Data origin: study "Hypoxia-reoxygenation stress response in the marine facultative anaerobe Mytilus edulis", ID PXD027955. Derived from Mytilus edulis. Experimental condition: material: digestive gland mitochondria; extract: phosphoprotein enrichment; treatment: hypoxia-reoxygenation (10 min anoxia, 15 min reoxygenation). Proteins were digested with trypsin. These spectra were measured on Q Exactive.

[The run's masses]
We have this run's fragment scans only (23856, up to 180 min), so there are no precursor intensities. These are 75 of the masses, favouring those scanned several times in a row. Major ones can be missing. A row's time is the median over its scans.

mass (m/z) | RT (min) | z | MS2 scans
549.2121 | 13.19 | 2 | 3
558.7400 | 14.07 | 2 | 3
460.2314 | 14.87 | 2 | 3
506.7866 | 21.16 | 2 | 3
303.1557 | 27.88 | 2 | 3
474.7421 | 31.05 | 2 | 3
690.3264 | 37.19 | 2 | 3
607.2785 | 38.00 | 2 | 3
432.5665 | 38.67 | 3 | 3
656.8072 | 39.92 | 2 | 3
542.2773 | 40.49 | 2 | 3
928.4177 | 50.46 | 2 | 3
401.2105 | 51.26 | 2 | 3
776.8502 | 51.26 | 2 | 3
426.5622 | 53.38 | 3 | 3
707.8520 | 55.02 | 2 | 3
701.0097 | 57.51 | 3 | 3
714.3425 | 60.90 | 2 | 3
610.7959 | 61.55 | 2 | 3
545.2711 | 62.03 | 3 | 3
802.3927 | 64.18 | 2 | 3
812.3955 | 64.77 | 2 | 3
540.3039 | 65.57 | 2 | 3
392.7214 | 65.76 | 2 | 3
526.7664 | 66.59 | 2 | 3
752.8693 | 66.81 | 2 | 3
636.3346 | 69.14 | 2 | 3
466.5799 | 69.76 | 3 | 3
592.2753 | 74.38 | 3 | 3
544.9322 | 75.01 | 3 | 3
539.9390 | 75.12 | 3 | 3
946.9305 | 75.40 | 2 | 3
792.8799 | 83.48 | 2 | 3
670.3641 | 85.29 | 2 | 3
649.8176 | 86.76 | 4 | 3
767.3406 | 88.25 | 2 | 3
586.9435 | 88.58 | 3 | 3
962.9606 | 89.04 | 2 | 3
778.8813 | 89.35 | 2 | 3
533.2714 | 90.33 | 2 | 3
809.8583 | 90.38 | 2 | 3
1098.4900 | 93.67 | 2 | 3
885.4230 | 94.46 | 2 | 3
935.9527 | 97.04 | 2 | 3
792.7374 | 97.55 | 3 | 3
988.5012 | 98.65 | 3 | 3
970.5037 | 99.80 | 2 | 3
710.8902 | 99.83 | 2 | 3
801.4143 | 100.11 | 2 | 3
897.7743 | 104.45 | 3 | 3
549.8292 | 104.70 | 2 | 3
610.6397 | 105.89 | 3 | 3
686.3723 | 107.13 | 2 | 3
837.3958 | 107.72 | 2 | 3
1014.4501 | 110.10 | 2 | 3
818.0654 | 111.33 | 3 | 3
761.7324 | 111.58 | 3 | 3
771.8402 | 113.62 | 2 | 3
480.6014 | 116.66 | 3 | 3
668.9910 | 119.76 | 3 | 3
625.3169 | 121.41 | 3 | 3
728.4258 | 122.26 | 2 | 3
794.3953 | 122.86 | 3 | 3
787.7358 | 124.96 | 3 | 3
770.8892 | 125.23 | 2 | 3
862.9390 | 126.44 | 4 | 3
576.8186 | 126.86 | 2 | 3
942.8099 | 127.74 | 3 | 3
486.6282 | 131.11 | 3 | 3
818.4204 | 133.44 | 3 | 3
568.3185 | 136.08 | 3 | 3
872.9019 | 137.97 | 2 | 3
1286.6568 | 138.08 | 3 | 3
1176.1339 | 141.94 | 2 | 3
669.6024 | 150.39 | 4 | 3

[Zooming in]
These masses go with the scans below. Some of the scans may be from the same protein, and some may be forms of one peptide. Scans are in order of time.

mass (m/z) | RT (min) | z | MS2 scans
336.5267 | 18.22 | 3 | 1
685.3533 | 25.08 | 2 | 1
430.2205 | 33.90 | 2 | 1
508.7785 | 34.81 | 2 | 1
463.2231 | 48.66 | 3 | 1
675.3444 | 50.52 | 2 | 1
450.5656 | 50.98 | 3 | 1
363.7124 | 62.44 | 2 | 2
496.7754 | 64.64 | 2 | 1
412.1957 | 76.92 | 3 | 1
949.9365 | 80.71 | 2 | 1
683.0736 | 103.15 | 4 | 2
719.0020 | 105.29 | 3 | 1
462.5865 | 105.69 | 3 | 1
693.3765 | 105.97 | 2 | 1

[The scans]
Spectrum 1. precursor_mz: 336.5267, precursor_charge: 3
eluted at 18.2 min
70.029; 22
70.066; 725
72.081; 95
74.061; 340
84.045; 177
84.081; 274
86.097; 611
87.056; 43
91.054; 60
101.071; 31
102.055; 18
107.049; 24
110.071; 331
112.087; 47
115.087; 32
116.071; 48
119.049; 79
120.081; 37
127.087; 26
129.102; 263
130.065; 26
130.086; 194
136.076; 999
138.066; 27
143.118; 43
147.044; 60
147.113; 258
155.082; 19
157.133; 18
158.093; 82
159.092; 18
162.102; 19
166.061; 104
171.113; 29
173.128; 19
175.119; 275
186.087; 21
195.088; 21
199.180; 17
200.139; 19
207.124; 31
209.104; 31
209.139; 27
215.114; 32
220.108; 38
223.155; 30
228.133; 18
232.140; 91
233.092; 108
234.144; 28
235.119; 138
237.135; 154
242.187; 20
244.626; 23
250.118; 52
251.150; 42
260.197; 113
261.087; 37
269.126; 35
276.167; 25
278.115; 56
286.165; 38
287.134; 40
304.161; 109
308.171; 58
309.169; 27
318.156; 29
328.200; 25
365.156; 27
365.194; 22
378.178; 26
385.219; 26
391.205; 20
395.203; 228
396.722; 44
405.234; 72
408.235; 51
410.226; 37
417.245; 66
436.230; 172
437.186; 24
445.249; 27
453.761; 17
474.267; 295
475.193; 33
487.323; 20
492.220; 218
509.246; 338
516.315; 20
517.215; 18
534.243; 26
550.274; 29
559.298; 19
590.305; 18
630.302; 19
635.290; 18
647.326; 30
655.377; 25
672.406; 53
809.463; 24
Fragment annotation:
- imm. P, 70.066
- imm. L/I, 86.097
- y1++, 74.061
- imm. H, 110.071
- imm. K-NH3, 84.081
- y1-H2O, 129.102
- y1, 147.113
- y1-NH3, 130.086
- imm. Q-NH3, 84.045
- y2, 260.197
- y7++, 405.234
- a3, 308.171
- y6, 672.406
- y7-NH3++, 396.722
- imm. N, 87.056
- imm. Q, 101.071
- int. PHGQNL, 647.326
- b3-H2O, 318.156
- a2, 171.113
- y8-NH3++, 445.249
- int. PHGQN, 534.243
- y6-NH3, 655.377
- y7, 809.463
- int. HGQN, 437.186
- y2-H2O, 242.187
- y4, 487.323
- b6, 635.290
- y8++, 453.761
Top hit: TPHGQNLLK [99%]
From: EF-hand domain-containing protein (MEDL_53384, A0A8S3UAI9)

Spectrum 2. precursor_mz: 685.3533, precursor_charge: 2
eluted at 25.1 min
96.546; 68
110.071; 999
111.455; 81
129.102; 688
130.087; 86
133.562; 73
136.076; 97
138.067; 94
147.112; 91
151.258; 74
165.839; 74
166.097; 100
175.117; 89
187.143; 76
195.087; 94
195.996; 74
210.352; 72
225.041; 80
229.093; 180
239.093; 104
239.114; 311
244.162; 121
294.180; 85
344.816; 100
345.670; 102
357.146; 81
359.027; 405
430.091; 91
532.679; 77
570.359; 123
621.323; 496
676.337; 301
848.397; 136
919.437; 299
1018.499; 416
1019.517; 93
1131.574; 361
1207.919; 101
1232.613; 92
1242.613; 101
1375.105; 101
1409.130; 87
Fragment annotation:
- imm. H, 110.071
- y9, 1018.499
- y10, 1131.574
- b2, 239.114
- p-H2O++, 676.337
- y8, 919.437
- y7, 848.397
- y11, 1232.613
- y1, 175.117
Top hit: HTIVASFNHSTR [90%]
From: EF-hand domain-containing protein (MEDL_53384, A0A8S3UAI9)

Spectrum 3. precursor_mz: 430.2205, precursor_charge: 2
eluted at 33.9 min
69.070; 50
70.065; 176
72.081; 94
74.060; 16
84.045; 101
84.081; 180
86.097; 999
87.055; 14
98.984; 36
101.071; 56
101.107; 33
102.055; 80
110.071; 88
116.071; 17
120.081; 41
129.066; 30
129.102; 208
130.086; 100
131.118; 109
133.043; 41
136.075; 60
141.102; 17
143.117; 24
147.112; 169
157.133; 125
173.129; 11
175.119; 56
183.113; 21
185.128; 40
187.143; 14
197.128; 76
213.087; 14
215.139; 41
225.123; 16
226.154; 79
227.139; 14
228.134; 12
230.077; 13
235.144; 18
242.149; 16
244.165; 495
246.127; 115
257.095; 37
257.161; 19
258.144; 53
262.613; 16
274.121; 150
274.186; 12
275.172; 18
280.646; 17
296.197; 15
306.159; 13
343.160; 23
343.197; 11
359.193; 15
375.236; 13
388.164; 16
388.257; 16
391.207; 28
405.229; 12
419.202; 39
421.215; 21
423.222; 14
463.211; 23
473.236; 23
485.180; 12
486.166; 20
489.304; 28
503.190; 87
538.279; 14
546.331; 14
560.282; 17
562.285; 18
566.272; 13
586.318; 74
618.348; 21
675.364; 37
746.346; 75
Fragment annotation:
- imm. L/I, 86.097
- y2, 244.165
- y1-H2O, 129.102
- imm. K-NH3, 84.081
- imm. P, 70.065
- y1, 147.112
- b2, 274.121
- a2, 246.127
- y1-NH3, 130.086
- int. C[Carbamidomethyl]LND, 503.190
- y2-H2O, 226.154
- y6, 746.346
- y5, 586.318
- imm. C(cam), 133.043
- imm. K, 101.107
- y4, 473.236
- int. LND, 343.160
- p-H2O++, 421.215
- int. C[Carbamidomethyl]LN, 388.164
- y3, 359.193
- int. DP, 213.087
- imm. N, 87.055
- y2-NH3, 227.139
- int. ND, 230.077
- int. LN, 228.134
Top hit: IC[Carbamidomethyl]LNDPK [99%]
From: Enoyl-CoA hydratase domain-containing protein 3, mitochondrial (MEDL_43579, A0A8S3TPF0)

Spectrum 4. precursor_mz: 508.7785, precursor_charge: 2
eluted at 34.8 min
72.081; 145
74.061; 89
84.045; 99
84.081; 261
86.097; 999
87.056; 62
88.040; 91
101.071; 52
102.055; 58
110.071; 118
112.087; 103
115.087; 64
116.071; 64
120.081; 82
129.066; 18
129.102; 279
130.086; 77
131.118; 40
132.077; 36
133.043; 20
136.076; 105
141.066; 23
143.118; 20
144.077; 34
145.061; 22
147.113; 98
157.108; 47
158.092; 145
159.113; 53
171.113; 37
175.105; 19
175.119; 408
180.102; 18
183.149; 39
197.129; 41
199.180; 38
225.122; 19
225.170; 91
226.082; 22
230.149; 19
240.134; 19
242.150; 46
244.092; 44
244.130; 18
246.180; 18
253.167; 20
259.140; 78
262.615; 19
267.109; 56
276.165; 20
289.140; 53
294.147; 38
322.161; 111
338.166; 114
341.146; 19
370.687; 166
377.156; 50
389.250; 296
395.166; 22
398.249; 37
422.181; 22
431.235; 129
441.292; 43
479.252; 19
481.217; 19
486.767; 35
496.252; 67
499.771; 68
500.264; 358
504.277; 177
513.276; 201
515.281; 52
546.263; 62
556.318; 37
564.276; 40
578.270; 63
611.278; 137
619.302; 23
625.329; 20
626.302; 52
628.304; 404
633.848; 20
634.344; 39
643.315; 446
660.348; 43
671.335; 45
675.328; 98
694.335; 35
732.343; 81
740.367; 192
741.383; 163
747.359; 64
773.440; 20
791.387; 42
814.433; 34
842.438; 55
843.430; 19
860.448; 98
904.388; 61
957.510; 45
Fragment annotation:
- imm. L/I, 86.097
- y1, 175.119
- b5, 628.304
- p-NH3++, 500.264
- y3, 389.250
- b4, 513.276
- y4, 504.277
- b6, 741.383
- y1-NH3, 158.092
- b5-NH3, 611.278
- imm. R-NH3, 112.087
- imm. Q-NH3, 84.045
- y7, 860.448
- imm. D, 88.040
- imm. T, 74.061
- y2-NH3, 259.140
- p-H2O++, 499.771
- b4-NH3, 496.252
- y6, 747.359
- b7, 842.438
- imm. Q, 101.071
- y1-H2O, 157.108
- int. LQ, 242.150
- int. QD, 244.092
- b3, 398.249
- y5, 619.302
- b2-NH3, 253.167
- y2, 276.165
- y7-NH3, 843.430
- y4-NH3++, 244.130
Top hit: RLQDDLTR [99%]
From: Enoyl-CoA hydratase domain-containing protein 3, mitochondrial (MEDL_43579, A0A8S3TPF0)

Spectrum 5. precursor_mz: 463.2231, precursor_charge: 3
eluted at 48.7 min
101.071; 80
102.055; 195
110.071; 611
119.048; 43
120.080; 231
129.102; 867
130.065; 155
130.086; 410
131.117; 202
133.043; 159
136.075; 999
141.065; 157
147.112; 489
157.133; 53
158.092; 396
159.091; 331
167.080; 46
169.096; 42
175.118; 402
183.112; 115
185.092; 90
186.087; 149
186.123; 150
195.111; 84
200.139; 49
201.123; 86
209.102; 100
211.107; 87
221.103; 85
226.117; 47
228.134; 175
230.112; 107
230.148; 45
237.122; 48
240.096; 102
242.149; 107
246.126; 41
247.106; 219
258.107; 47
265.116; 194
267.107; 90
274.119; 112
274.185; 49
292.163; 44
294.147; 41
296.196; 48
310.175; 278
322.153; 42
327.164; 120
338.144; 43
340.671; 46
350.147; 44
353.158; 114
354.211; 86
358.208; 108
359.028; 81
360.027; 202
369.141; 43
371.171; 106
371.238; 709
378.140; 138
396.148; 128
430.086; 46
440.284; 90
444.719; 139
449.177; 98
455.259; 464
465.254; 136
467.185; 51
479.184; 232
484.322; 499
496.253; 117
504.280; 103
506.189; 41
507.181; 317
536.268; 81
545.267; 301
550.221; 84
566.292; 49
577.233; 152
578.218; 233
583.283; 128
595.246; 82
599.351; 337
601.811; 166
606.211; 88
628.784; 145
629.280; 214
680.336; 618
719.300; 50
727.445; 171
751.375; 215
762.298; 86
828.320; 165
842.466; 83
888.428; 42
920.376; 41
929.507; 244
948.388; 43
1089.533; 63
Fragment annotation:
- imm. Y, 136.075
- y1-H2O, 129.102
- y5, 680.336
- imm. H, 110.071
- y1, 147.112
- y1-NH3, 130.086
- imm. W, 159.091
- y2, 310.175
- y6, 751.375
- y10-NH3++, 629.280
- imm. E, 102.055
- y10-H2O++, 628.784
- y7++, 444.719
- int. EEH-H2O, 378.140
- int. EEH, 396.148
- y4, 583.283
- y3, 496.253
- int. PSW-H2O, 353.158
- b2, 242.149
- int. PSW, 371.171
- imm. Q, 101.071
- int. EEHA, 467.185
- y5++, 340.671
- y2-H2O, 292.163
- int. EHA, 338.144
- y7, 888.428
Top hit: IQEEHAPSWYK [90%]
From: Cytochrome c oxidase subunit 3 (A0A2C9PH97)

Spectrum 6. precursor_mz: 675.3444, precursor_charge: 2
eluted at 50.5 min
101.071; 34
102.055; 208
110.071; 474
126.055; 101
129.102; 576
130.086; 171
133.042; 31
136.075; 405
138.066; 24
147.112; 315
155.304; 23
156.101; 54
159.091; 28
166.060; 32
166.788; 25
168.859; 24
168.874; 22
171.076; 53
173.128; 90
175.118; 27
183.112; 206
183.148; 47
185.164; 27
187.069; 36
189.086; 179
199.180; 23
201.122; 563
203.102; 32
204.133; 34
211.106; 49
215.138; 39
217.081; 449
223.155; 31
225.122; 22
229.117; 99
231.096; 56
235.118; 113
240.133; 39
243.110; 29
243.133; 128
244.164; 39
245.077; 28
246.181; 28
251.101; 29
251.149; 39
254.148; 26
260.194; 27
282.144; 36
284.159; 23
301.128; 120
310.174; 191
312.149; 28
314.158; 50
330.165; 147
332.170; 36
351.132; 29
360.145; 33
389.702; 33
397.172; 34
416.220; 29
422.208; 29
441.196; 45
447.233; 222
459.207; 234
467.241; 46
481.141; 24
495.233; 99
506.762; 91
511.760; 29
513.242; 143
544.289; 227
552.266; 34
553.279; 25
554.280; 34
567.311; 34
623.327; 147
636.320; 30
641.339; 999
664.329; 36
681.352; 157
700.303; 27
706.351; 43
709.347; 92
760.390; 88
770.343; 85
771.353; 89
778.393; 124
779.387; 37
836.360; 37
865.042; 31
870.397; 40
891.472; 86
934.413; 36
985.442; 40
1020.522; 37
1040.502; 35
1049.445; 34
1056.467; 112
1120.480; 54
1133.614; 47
Fragment annotation:
- y5, 641.339
- y1-H2O, 129.102
- imm. H, 110.071
- b2, 217.081
- imm. Y, 136.075
- y1, 147.112
- b4, 459.207
- y4, 544.289
- y3, 447.233
- imm. E, 102.055
- y2, 310.174
- a2, 189.086
- y1-NH3, 130.086
- a6, 681.352
- b3, 330.165
- int. EL, 243.133
- y6, 778.393
- int. HY, 301.128
- int. HP, 235.118
- int. PPHY, 495.233
- b6, 709.347
- y7, 891.472
- y9, 1133.614
- b4-H2O, 441.196
- int. LH, 251.149
- int. EL-CO, 215.138
- y8, 1020.522
- int. HPP, 332.170
- b9, 1040.502
- y9++, 567.311
- b5-H2O, 554.280
- y6++, 389.702
- int. LH-CO, 223.155
- b9-H2O++, 511.760
- b3-H2O, 312.149
- int. EL-H2O, 225.122
Top hit: SELELHPPHYK [99%]
From: CYC1 (MEDL_29731, A0A8S3S9P6)

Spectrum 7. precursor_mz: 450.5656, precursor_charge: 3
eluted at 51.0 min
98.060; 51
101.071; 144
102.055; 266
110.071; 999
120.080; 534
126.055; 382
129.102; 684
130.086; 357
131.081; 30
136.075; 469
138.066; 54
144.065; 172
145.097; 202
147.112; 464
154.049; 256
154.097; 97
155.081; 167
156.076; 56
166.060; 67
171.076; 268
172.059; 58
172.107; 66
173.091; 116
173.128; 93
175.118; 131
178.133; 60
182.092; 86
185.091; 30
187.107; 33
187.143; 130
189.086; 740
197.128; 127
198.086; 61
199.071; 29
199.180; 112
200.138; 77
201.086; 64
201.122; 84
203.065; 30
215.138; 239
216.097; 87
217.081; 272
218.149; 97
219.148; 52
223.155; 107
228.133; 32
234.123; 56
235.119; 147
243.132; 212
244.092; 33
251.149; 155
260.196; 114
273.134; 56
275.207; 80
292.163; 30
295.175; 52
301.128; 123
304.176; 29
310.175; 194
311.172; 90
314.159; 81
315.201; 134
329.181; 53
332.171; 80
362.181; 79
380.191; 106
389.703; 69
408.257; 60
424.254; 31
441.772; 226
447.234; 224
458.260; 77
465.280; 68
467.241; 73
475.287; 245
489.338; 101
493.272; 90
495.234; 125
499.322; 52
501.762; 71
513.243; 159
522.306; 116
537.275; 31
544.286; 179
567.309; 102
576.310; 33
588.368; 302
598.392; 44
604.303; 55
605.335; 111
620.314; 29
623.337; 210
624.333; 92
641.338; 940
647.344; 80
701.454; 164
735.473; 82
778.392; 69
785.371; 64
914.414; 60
The same neutral mass as scan 6, at another charge and at about the same time. Shared peaks include scan 6's y1, y2, y3, y4, y5, y6, y6++ and y9++.
Fragment annotation:
- imm. H, 110.071
- y5, 641.338
- a2, 189.086
- y1-H2O, 129.102
- imm. Y, 136.075
- y1, 147.112
- y1-NH3, 130.086
- b2, 217.081
- imm. E, 102.055
- y3, 447.234
- y2, 310.175
- y4, 544.286
- int. PPHY, 495.234
- int. ELH, 380.191
- y9++, 567.309
- int. LELH, 493.272
- int. HPP, 332.171
- int. ELH-H2O, 362.181
- y8-H2O++, 501.762
- y6, 778.392
- y6++, 389.703
- y2-H2O, 292.163
- b2-H2O, 199.071
Top hit: SELELHPPHYK [99%]
From: CYC1 (MEDL_29731, A0A8S3S9P6)

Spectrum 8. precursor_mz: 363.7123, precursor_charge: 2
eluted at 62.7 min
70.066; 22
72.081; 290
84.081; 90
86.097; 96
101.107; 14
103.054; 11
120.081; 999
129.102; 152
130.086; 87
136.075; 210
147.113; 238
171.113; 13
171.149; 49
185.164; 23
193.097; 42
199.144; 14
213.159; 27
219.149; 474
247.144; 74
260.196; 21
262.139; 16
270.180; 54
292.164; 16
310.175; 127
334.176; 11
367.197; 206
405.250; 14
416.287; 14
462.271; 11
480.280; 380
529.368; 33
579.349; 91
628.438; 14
Fragment annotation: none
Top hit: none found

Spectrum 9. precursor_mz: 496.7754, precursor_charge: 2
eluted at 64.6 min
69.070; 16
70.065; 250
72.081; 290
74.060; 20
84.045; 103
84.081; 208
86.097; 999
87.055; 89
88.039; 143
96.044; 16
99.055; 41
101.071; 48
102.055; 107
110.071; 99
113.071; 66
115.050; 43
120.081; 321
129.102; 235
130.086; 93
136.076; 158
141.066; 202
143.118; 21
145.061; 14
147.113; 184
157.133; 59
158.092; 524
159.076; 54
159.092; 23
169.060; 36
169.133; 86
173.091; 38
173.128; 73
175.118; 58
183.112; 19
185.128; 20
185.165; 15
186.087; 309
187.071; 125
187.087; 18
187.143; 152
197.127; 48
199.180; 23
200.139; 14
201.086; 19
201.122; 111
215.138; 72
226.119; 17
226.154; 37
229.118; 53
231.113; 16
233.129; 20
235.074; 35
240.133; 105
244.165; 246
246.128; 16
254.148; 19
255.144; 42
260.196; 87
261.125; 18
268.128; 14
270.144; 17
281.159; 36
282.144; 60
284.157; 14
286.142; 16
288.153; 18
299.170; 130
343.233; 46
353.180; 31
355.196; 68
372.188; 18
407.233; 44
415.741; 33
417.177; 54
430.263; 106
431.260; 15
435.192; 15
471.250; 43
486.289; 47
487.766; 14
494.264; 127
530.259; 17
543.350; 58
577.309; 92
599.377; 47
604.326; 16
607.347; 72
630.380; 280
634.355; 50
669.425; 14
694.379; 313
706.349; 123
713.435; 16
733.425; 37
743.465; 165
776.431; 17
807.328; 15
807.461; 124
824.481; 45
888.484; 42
Fragment annotation:
- imm. L/I, 86.097
- a2, 158.092
- y6, 694.379
- b2, 186.087
- y6-CH4SO, 630.380
- y1-H2O, 129.102
- imm. K-NH3, 84.081
- y1, 147.113
- y7-CH4SO, 743.465
- b3, 299.170
- y4, 494.264
- y7, 807.461
- y4-CH4SO, 430.263
- y1-NH3, 130.086
- a1, 87.055
- y2, 260.196
- y5, 607.347
- b3-NH3, 282.144
- y5-CH4SO, 543.350
- y3-CH4SO, 343.233
- y3, 407.233
- b3-H2O, 281.159
- b2-NH3, 169.060
- int. SLS, 288.153
- int. SLS-H2O, 270.144
- int. SLSM[Oxidation], 435.192
- p-H2O++, 487.766
Top hit: NALSLSM[Oxidation]LK [99%]
From: Enoyl-CoA hydratase domain-containing protein 3, mitochondrial (MEDL_43579, A0A8S3TPF0)

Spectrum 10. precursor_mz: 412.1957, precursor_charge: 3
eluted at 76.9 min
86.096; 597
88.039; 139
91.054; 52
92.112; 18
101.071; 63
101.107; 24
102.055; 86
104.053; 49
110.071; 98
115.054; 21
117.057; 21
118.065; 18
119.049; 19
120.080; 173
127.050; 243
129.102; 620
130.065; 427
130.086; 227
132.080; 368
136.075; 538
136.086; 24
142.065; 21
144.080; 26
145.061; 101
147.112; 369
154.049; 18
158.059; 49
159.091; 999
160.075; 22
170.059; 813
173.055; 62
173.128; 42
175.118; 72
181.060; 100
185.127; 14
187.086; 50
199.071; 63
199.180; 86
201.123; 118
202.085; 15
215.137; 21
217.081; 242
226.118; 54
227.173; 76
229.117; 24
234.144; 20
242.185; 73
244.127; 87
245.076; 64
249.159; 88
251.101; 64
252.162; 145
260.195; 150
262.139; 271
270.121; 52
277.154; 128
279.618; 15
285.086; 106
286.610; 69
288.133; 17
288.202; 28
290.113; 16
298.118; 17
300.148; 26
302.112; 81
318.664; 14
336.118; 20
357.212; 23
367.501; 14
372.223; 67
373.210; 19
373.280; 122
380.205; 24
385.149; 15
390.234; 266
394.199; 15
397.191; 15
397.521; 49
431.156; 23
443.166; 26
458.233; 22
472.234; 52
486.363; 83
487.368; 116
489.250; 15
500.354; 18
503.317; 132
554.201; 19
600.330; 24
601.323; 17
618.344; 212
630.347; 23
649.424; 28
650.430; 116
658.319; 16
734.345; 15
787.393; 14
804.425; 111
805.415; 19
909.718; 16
Fragment annotation:
- imm. W, 159.091
- y1-H2O, 129.102
- imm. L/I, 86.096
- y1, 147.112
- y2, 262.139
- y3, 390.234
- y1-NH3, 130.086
- y5, 618.344
- y4++, 252.162
- imm. D, 88.039
- y4, 503.317
- y6, 804.425
- y2-H2O, 244.127
- imm. E, 102.055
- b2, 302.112
- y3-H2O, 372.223
- y5-H2O, 600.330
- imm. K, 101.107
- int. DLK, 357.212
- b3, 431.156
- y7-H2O++, 458.233
- y3-NH3, 373.210
- y5-NH3, 601.323
- y6-NH3++, 394.199
- y6-NH3, 787.393
Top hit: WDEWDLKDK [99%]
From: EF-hand domain-containing protein (MEDL_53384, A0A8S3UAI9)

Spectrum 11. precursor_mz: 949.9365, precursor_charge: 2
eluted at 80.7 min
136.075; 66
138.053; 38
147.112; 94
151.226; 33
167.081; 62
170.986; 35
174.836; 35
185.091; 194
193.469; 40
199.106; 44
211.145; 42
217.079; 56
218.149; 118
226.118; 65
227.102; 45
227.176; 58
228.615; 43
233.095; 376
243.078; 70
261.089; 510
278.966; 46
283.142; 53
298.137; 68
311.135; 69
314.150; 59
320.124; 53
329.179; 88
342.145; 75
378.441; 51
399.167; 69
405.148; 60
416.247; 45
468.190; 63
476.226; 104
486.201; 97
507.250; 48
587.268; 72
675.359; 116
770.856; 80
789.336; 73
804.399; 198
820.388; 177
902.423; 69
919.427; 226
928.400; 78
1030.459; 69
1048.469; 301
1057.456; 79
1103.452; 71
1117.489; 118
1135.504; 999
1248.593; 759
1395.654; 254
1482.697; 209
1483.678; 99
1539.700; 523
Fragment annotation:
- y10, 1135.504
- y11, 1248.593
- y14, 1539.700
- b2, 261.089
- a2, 233.095
- y9, 1048.469
- y12, 1395.654
- y8, 919.427
- y13, 1482.697
- y7, 804.399
- y2, 218.149
- y10-H2O, 1117.489
- y6, 675.359
- y4, 476.226
- b5-H2O, 486.201
- y1, 147.112
- y3-H2O, 329.179
- b3-H2O, 342.145
- b2-H2O, 243.078
- y8-NH3, 902.423
- b4-H2O, 399.167
- y9-H2O, 1030.459
- int. SE, 217.079
Top hit: EMVGSFLSEDEAKEEAK [99%]
From: CYC1 (MEDL_29731, A0A8S3S9P6)

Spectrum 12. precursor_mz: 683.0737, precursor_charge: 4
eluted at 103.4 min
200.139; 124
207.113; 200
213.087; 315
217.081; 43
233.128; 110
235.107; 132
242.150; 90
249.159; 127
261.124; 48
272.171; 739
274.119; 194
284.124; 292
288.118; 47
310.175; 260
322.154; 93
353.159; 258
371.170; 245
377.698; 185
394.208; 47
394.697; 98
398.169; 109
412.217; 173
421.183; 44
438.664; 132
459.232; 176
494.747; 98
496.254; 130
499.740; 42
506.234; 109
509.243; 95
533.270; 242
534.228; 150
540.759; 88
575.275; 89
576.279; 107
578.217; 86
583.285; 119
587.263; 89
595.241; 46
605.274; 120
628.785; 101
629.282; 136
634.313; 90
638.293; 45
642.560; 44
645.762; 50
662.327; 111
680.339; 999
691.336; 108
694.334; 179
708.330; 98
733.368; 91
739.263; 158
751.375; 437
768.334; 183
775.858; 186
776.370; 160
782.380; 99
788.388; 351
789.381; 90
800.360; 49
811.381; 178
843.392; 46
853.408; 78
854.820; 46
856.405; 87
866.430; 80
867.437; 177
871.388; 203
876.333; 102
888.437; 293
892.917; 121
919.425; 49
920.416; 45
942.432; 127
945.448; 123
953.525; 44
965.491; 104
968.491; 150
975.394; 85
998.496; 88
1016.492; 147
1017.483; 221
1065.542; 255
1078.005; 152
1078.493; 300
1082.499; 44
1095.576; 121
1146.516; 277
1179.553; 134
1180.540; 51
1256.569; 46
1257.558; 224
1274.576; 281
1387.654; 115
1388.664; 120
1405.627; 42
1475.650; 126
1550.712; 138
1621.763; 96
Compared with scan 5, the neutral mass is about 1341.62 Da heavier. The peaks in common include that scan's y2, y3, y4, y5, y6 and y7.
Fragment annotation:
- y5, 680.339
- y6, 751.375
- y7, 888.437
- int. PDA, 284.124
- y10, 1274.576
- y9, 1146.516
- y2, 310.175
- int. PSW-H2O, 353.159
- int. PSW, 371.170
- y10-NH3, 1257.558
- y8, 1017.483
- y12++, 775.858
- int. PSWYAY, 768.334
- y11++, 694.334
- y13++, 811.381
- int. PDAK, 412.217
- y17++, 1078.005
- y12, 1550.712
- y10-NH3++, 629.282
- b10, 1179.553
- y3, 496.254
- b8, 945.448
- y14++, 892.917
- y11 isotope, 1388.664
- int. PSWYA, 605.274
- y4, 583.285
- y11, 1387.654
- y5-H2O, 662.327
- a2, 233.128
- int. YAY, 398.169
- y10-H2O++, 628.785
- y13, 1621.763
- y8++, 509.243
- y6-H2O, 733.368
- b5, 575.275
- b2, 261.124
- y10-H2O, 1256.569
- int. WYA, 421.183
Top hit: YPDAKPSWYAYIQEEHAPSWYK [99%]
From: Cytochrome c oxidase subunit 3 (A0A2C9PH97)

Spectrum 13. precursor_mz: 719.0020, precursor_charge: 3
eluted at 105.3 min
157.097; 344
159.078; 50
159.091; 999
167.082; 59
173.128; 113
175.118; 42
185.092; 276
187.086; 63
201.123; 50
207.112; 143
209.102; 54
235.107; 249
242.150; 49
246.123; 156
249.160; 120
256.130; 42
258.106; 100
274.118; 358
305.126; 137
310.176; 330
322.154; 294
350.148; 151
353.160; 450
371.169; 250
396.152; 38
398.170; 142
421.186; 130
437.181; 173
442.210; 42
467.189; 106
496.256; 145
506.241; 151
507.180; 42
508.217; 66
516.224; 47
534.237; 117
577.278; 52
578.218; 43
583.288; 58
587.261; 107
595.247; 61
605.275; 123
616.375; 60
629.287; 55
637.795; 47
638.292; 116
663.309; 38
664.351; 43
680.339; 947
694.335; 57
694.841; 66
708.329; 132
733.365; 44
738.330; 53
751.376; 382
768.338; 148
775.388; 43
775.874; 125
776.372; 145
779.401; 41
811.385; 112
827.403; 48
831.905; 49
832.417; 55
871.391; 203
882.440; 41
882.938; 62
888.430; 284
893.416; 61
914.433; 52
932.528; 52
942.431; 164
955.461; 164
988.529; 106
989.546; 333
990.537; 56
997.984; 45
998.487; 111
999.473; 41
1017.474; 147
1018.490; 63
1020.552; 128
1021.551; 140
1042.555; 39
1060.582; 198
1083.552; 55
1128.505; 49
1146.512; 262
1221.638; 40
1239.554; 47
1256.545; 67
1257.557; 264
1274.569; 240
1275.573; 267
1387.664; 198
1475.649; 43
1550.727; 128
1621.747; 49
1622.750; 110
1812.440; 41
Relative to scan 12, this peptide measures about 574.28 Da lighter. Shared peaks include scan 12's y9, y10, y11, y11++, y12, y12++, y13 and y13++. Shifted by that mass: that scan's b8 to 371.169 (b3 here), b10 to 605.275 (b5 here).
Fragment annotation:
- imm. W, 159.091
- y5, 680.339
- b3-H2O, 353.160
- y6, 751.376
- int. SW, 274.118
- a2, 157.097
- y2, 310.176
- int. WY-CO, 322.154
- y7, 888.430
- b2, 185.092
- y10 isotope, 1275.573
- y10-NH3, 1257.557
- y9, 1146.512
- b3, 371.169
- int. YA, 235.107
- y10, 1274.569
- y11, 1387.664
- int. SWY, 437.181
- int. SW-CO, 246.123
- int. WY, 350.148
- a4, 506.241
- b6, 768.338
- y8, 1017.474
- y3, 496.256
- y12++ isotope, 776.372
- int. YA-CO, 207.112
- int. YAY, 398.170
- int. WYA, 421.186
- y12, 1550.727
- y12++, 775.874
- b5, 605.275
- b4, 534.237
- y13++, 811.385
- b5-H2O, 587.261
- int. EEHA, 467.189
- int. QE, 258.106
- y10-H2O, 1256.545
- y11++ isotope, 694.841
- int. SWYA, 508.217
- b2-H2O, 167.082
- y4, 583.288
- y11++, 694.335
- y10-NH3++, 629.287
- int. HA, 209.102
- b12++, 738.330
- a5, 577.278
- y9-H2O, 1128.505
- y13, 1621.747
- int. IQ, 242.150
- y10++, 637.795
- b4-H2O, 516.224
- y6-H2O, 733.365
- b12, 1475.649
- int. APSW, 442.210
- int. APS, 256.130
- y8-H2O, 999.473
- y5-NH3, 663.309
- int. EEH, 396.152
Top hit: PSWYAYIQEEHAPSWYK [99%]
From: Cytochrome c oxidase subunit 3 (A0A2C9PH97)

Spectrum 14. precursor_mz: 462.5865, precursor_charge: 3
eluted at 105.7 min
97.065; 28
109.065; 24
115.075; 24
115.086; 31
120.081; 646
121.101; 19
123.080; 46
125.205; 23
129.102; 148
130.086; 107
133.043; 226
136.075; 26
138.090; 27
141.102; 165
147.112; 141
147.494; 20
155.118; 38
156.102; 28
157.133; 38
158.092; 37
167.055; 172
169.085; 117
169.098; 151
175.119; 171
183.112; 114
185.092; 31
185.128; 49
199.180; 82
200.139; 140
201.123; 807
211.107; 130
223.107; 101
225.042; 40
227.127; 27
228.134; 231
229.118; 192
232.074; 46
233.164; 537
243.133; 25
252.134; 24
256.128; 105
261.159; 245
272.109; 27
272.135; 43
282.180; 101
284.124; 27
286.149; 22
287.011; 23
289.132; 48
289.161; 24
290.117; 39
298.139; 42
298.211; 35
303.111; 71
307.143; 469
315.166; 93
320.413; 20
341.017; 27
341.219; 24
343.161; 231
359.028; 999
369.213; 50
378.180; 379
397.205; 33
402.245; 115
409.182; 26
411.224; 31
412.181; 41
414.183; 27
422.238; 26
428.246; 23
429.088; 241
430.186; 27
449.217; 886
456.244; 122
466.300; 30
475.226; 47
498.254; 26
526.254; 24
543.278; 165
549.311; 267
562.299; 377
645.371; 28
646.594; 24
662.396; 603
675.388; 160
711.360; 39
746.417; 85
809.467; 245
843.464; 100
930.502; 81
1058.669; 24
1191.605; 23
Fragment annotation:
- y4, 449.217
- a2, 201.123
- y2, 307.143
- y3, 378.180
- y5, 562.299
- b3, 343.161
- imm. C(cam), 133.043
- b2, 229.118
- b5, 543.278
- y6, 675.388
- y1-H2O, 129.102
- y1, 147.112
- b2-H2O, 211.107
- b4, 456.244
- y1-NH3, 130.086
- int. SPA, 256.128
- int. PAL, 282.180
- y8, 843.464
- a3, 315.166
- y7, 746.417
- y9, 930.502
- int. AAC[Carbamidomethyl], 303.111
- int. LSPA, 369.213
- y2-H2O, 289.132
- y2-NH3, 290.117
- b7, 711.360
- int. ALI, 298.211
- int. PALIA, 466.300
- y8++, 422.238
- int. LNL, 341.219
- b5-NH3, 526.254
- a4, 428.246
Top hit: DLNLSPALIAAC[Carbamidomethyl]K [99%]
From: SDHC (MEDL_22697, A0A8S3RNN9)

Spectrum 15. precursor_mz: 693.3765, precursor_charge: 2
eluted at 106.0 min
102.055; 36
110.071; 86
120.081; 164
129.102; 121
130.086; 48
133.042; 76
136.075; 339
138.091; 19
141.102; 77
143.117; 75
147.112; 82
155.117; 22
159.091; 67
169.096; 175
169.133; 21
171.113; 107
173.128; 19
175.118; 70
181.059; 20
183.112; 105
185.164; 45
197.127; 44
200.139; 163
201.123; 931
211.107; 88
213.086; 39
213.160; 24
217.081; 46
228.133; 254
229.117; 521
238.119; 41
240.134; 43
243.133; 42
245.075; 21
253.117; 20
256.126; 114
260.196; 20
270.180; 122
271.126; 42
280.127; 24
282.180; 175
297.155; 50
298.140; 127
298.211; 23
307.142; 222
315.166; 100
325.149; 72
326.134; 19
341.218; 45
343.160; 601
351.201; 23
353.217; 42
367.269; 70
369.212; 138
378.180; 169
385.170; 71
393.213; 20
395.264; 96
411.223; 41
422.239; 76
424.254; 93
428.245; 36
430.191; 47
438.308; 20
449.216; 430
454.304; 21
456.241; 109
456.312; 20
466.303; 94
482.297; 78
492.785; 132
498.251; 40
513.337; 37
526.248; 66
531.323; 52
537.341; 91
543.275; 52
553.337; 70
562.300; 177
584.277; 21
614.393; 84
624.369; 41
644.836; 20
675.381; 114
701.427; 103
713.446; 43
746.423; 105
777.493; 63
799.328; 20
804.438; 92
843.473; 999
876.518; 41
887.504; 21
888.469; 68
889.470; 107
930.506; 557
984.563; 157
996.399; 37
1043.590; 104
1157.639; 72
The same neutral mass as scan 14, in a different charge state and at about the same time. Recurring here: scan 14's y3, y4, y5, y6, y7, y8, y8++ and y9.
Fragment annotation:
- y8, 843.473
- a2, 201.123
- b3, 343.160
- y9, 930.506
- b2, 229.117
- y4, 449.216
- int. LN, 228.133
- y2, 307.142
- y5, 562.300
- int. PA, 169.096
- int. PAL, 282.180
- y3, 378.180
- int. LN-CO, 200.139
- int. LSPA, 369.212
- y1-H2O, 129.102
- int. SPA, 256.126
- y6, 675.381
- b4, 456.241
- y7, 746.423
- y10, 1043.590
- a3, 315.166
- int. PALI, 395.264
- int. PALIA, 466.303
- int. PALIAA, 537.341
- b2-H2O, 211.107
- y1, 147.112
- int. PA-CO, 141.102
- y8++, 422.239
- imm. C(cam), 133.042
- y11, 1157.639
- b3-H2O, 325.149
- b5-NH3, 526.248
- b5, 543.275
- y1-NH3, 130.086
- int. LNL, 341.218
- int. SPA-H2O, 238.119
- int. ALI, 298.211
- b3-NH3, 326.134
Top hit: DLNLSPALIAAC[Carbamidomethyl]K [99%]
From: SDHC (MEDL_22697, A0A8S3RNN9)

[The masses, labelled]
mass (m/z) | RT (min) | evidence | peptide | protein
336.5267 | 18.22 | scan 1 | TPHGQNLLK | EF-hand domain-containing protein (A0A8S3UAI9)
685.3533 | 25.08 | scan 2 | HTIVASFNHSTR | EF-hand domain-containing protein (A0A8S3UAI9)
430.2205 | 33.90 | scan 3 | IC[Carbamidomethyl]LNDPK | Enoyl-CoA hydratase domain-containing protein 3, mitochondrial (A0A8S3TPF0)
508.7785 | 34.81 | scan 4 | RLQDDLTR | Enoyl-CoA hydratase domain-containing protein 3, mitochondrial (A0A8S3TPF0)
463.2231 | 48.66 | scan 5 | IQEEHAPSWYK | Cytochrome c oxidase subunit 3 (A0A2C9PH97)
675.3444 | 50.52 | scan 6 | SELELHPPHYK | CYC1 (A0A8S3S9P6)
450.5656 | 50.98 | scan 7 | SELELHPPHYK | CYC1 (A0A8S3S9P6)
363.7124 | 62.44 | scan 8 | unassigned | -
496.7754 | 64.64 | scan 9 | NALSLSM[Oxidation]LK | Enoyl-CoA hydratase domain-containing protein 3, mitochondrial (A0A8S3TPF0)
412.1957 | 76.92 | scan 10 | WDEWDLKDK | EF-hand domain-containing protein (A0A8S3UAI9)
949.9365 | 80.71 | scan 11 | EMVGSFLSEDEAKEEAK | CYC1 (A0A8S3S9P6)
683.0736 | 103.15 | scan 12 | YPDAKPSWYAYIQEEHAPSWYK | Cytochrome c oxidase subunit 3 (A0A2C9PH97)
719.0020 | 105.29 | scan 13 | PSWYAYIQEEHAPSWYK | Cytochrome c oxidase subunit 3 (A0A2C9PH97)
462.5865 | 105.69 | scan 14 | DLNLSPALIAAC[Carbamidomethyl]K | SDHC (A0A8S3RNN9)
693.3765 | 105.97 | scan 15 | DLNLSPALIAAC[Carbamidomethyl]K | SDHC (A0A8S3RNN9)

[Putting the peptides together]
- Scans 1, 2 and 10: 3 peptides of EF-hand domain-containing protein (MEDL_53384, A0A8S3UAI9). These scans cover residues 73-84, 445-453 and 459-467 of its 558 residues.
- Scans 3, 4 and 9: 3 peptides of Enoyl-CoA hydratase domain-containing protein 3, mitochondrial (MEDL_43579, A0A8S3TPF0). These scans cover residues 46-52 and 55-71 of its 1520 residues.
- Scans 5, 12 and 13: 3 peptides of Cytochrome c oxidase subunit 3 (A0A2C9PH97). These scans cover residues 91-112 of its 119 residues.
- Scans 6, 7 and 11: 2 peptides of CYC1 (MEDL_29731, A0A8S3S9P6). These scans cover residues 65-75 and 114-130 of its 305 residues.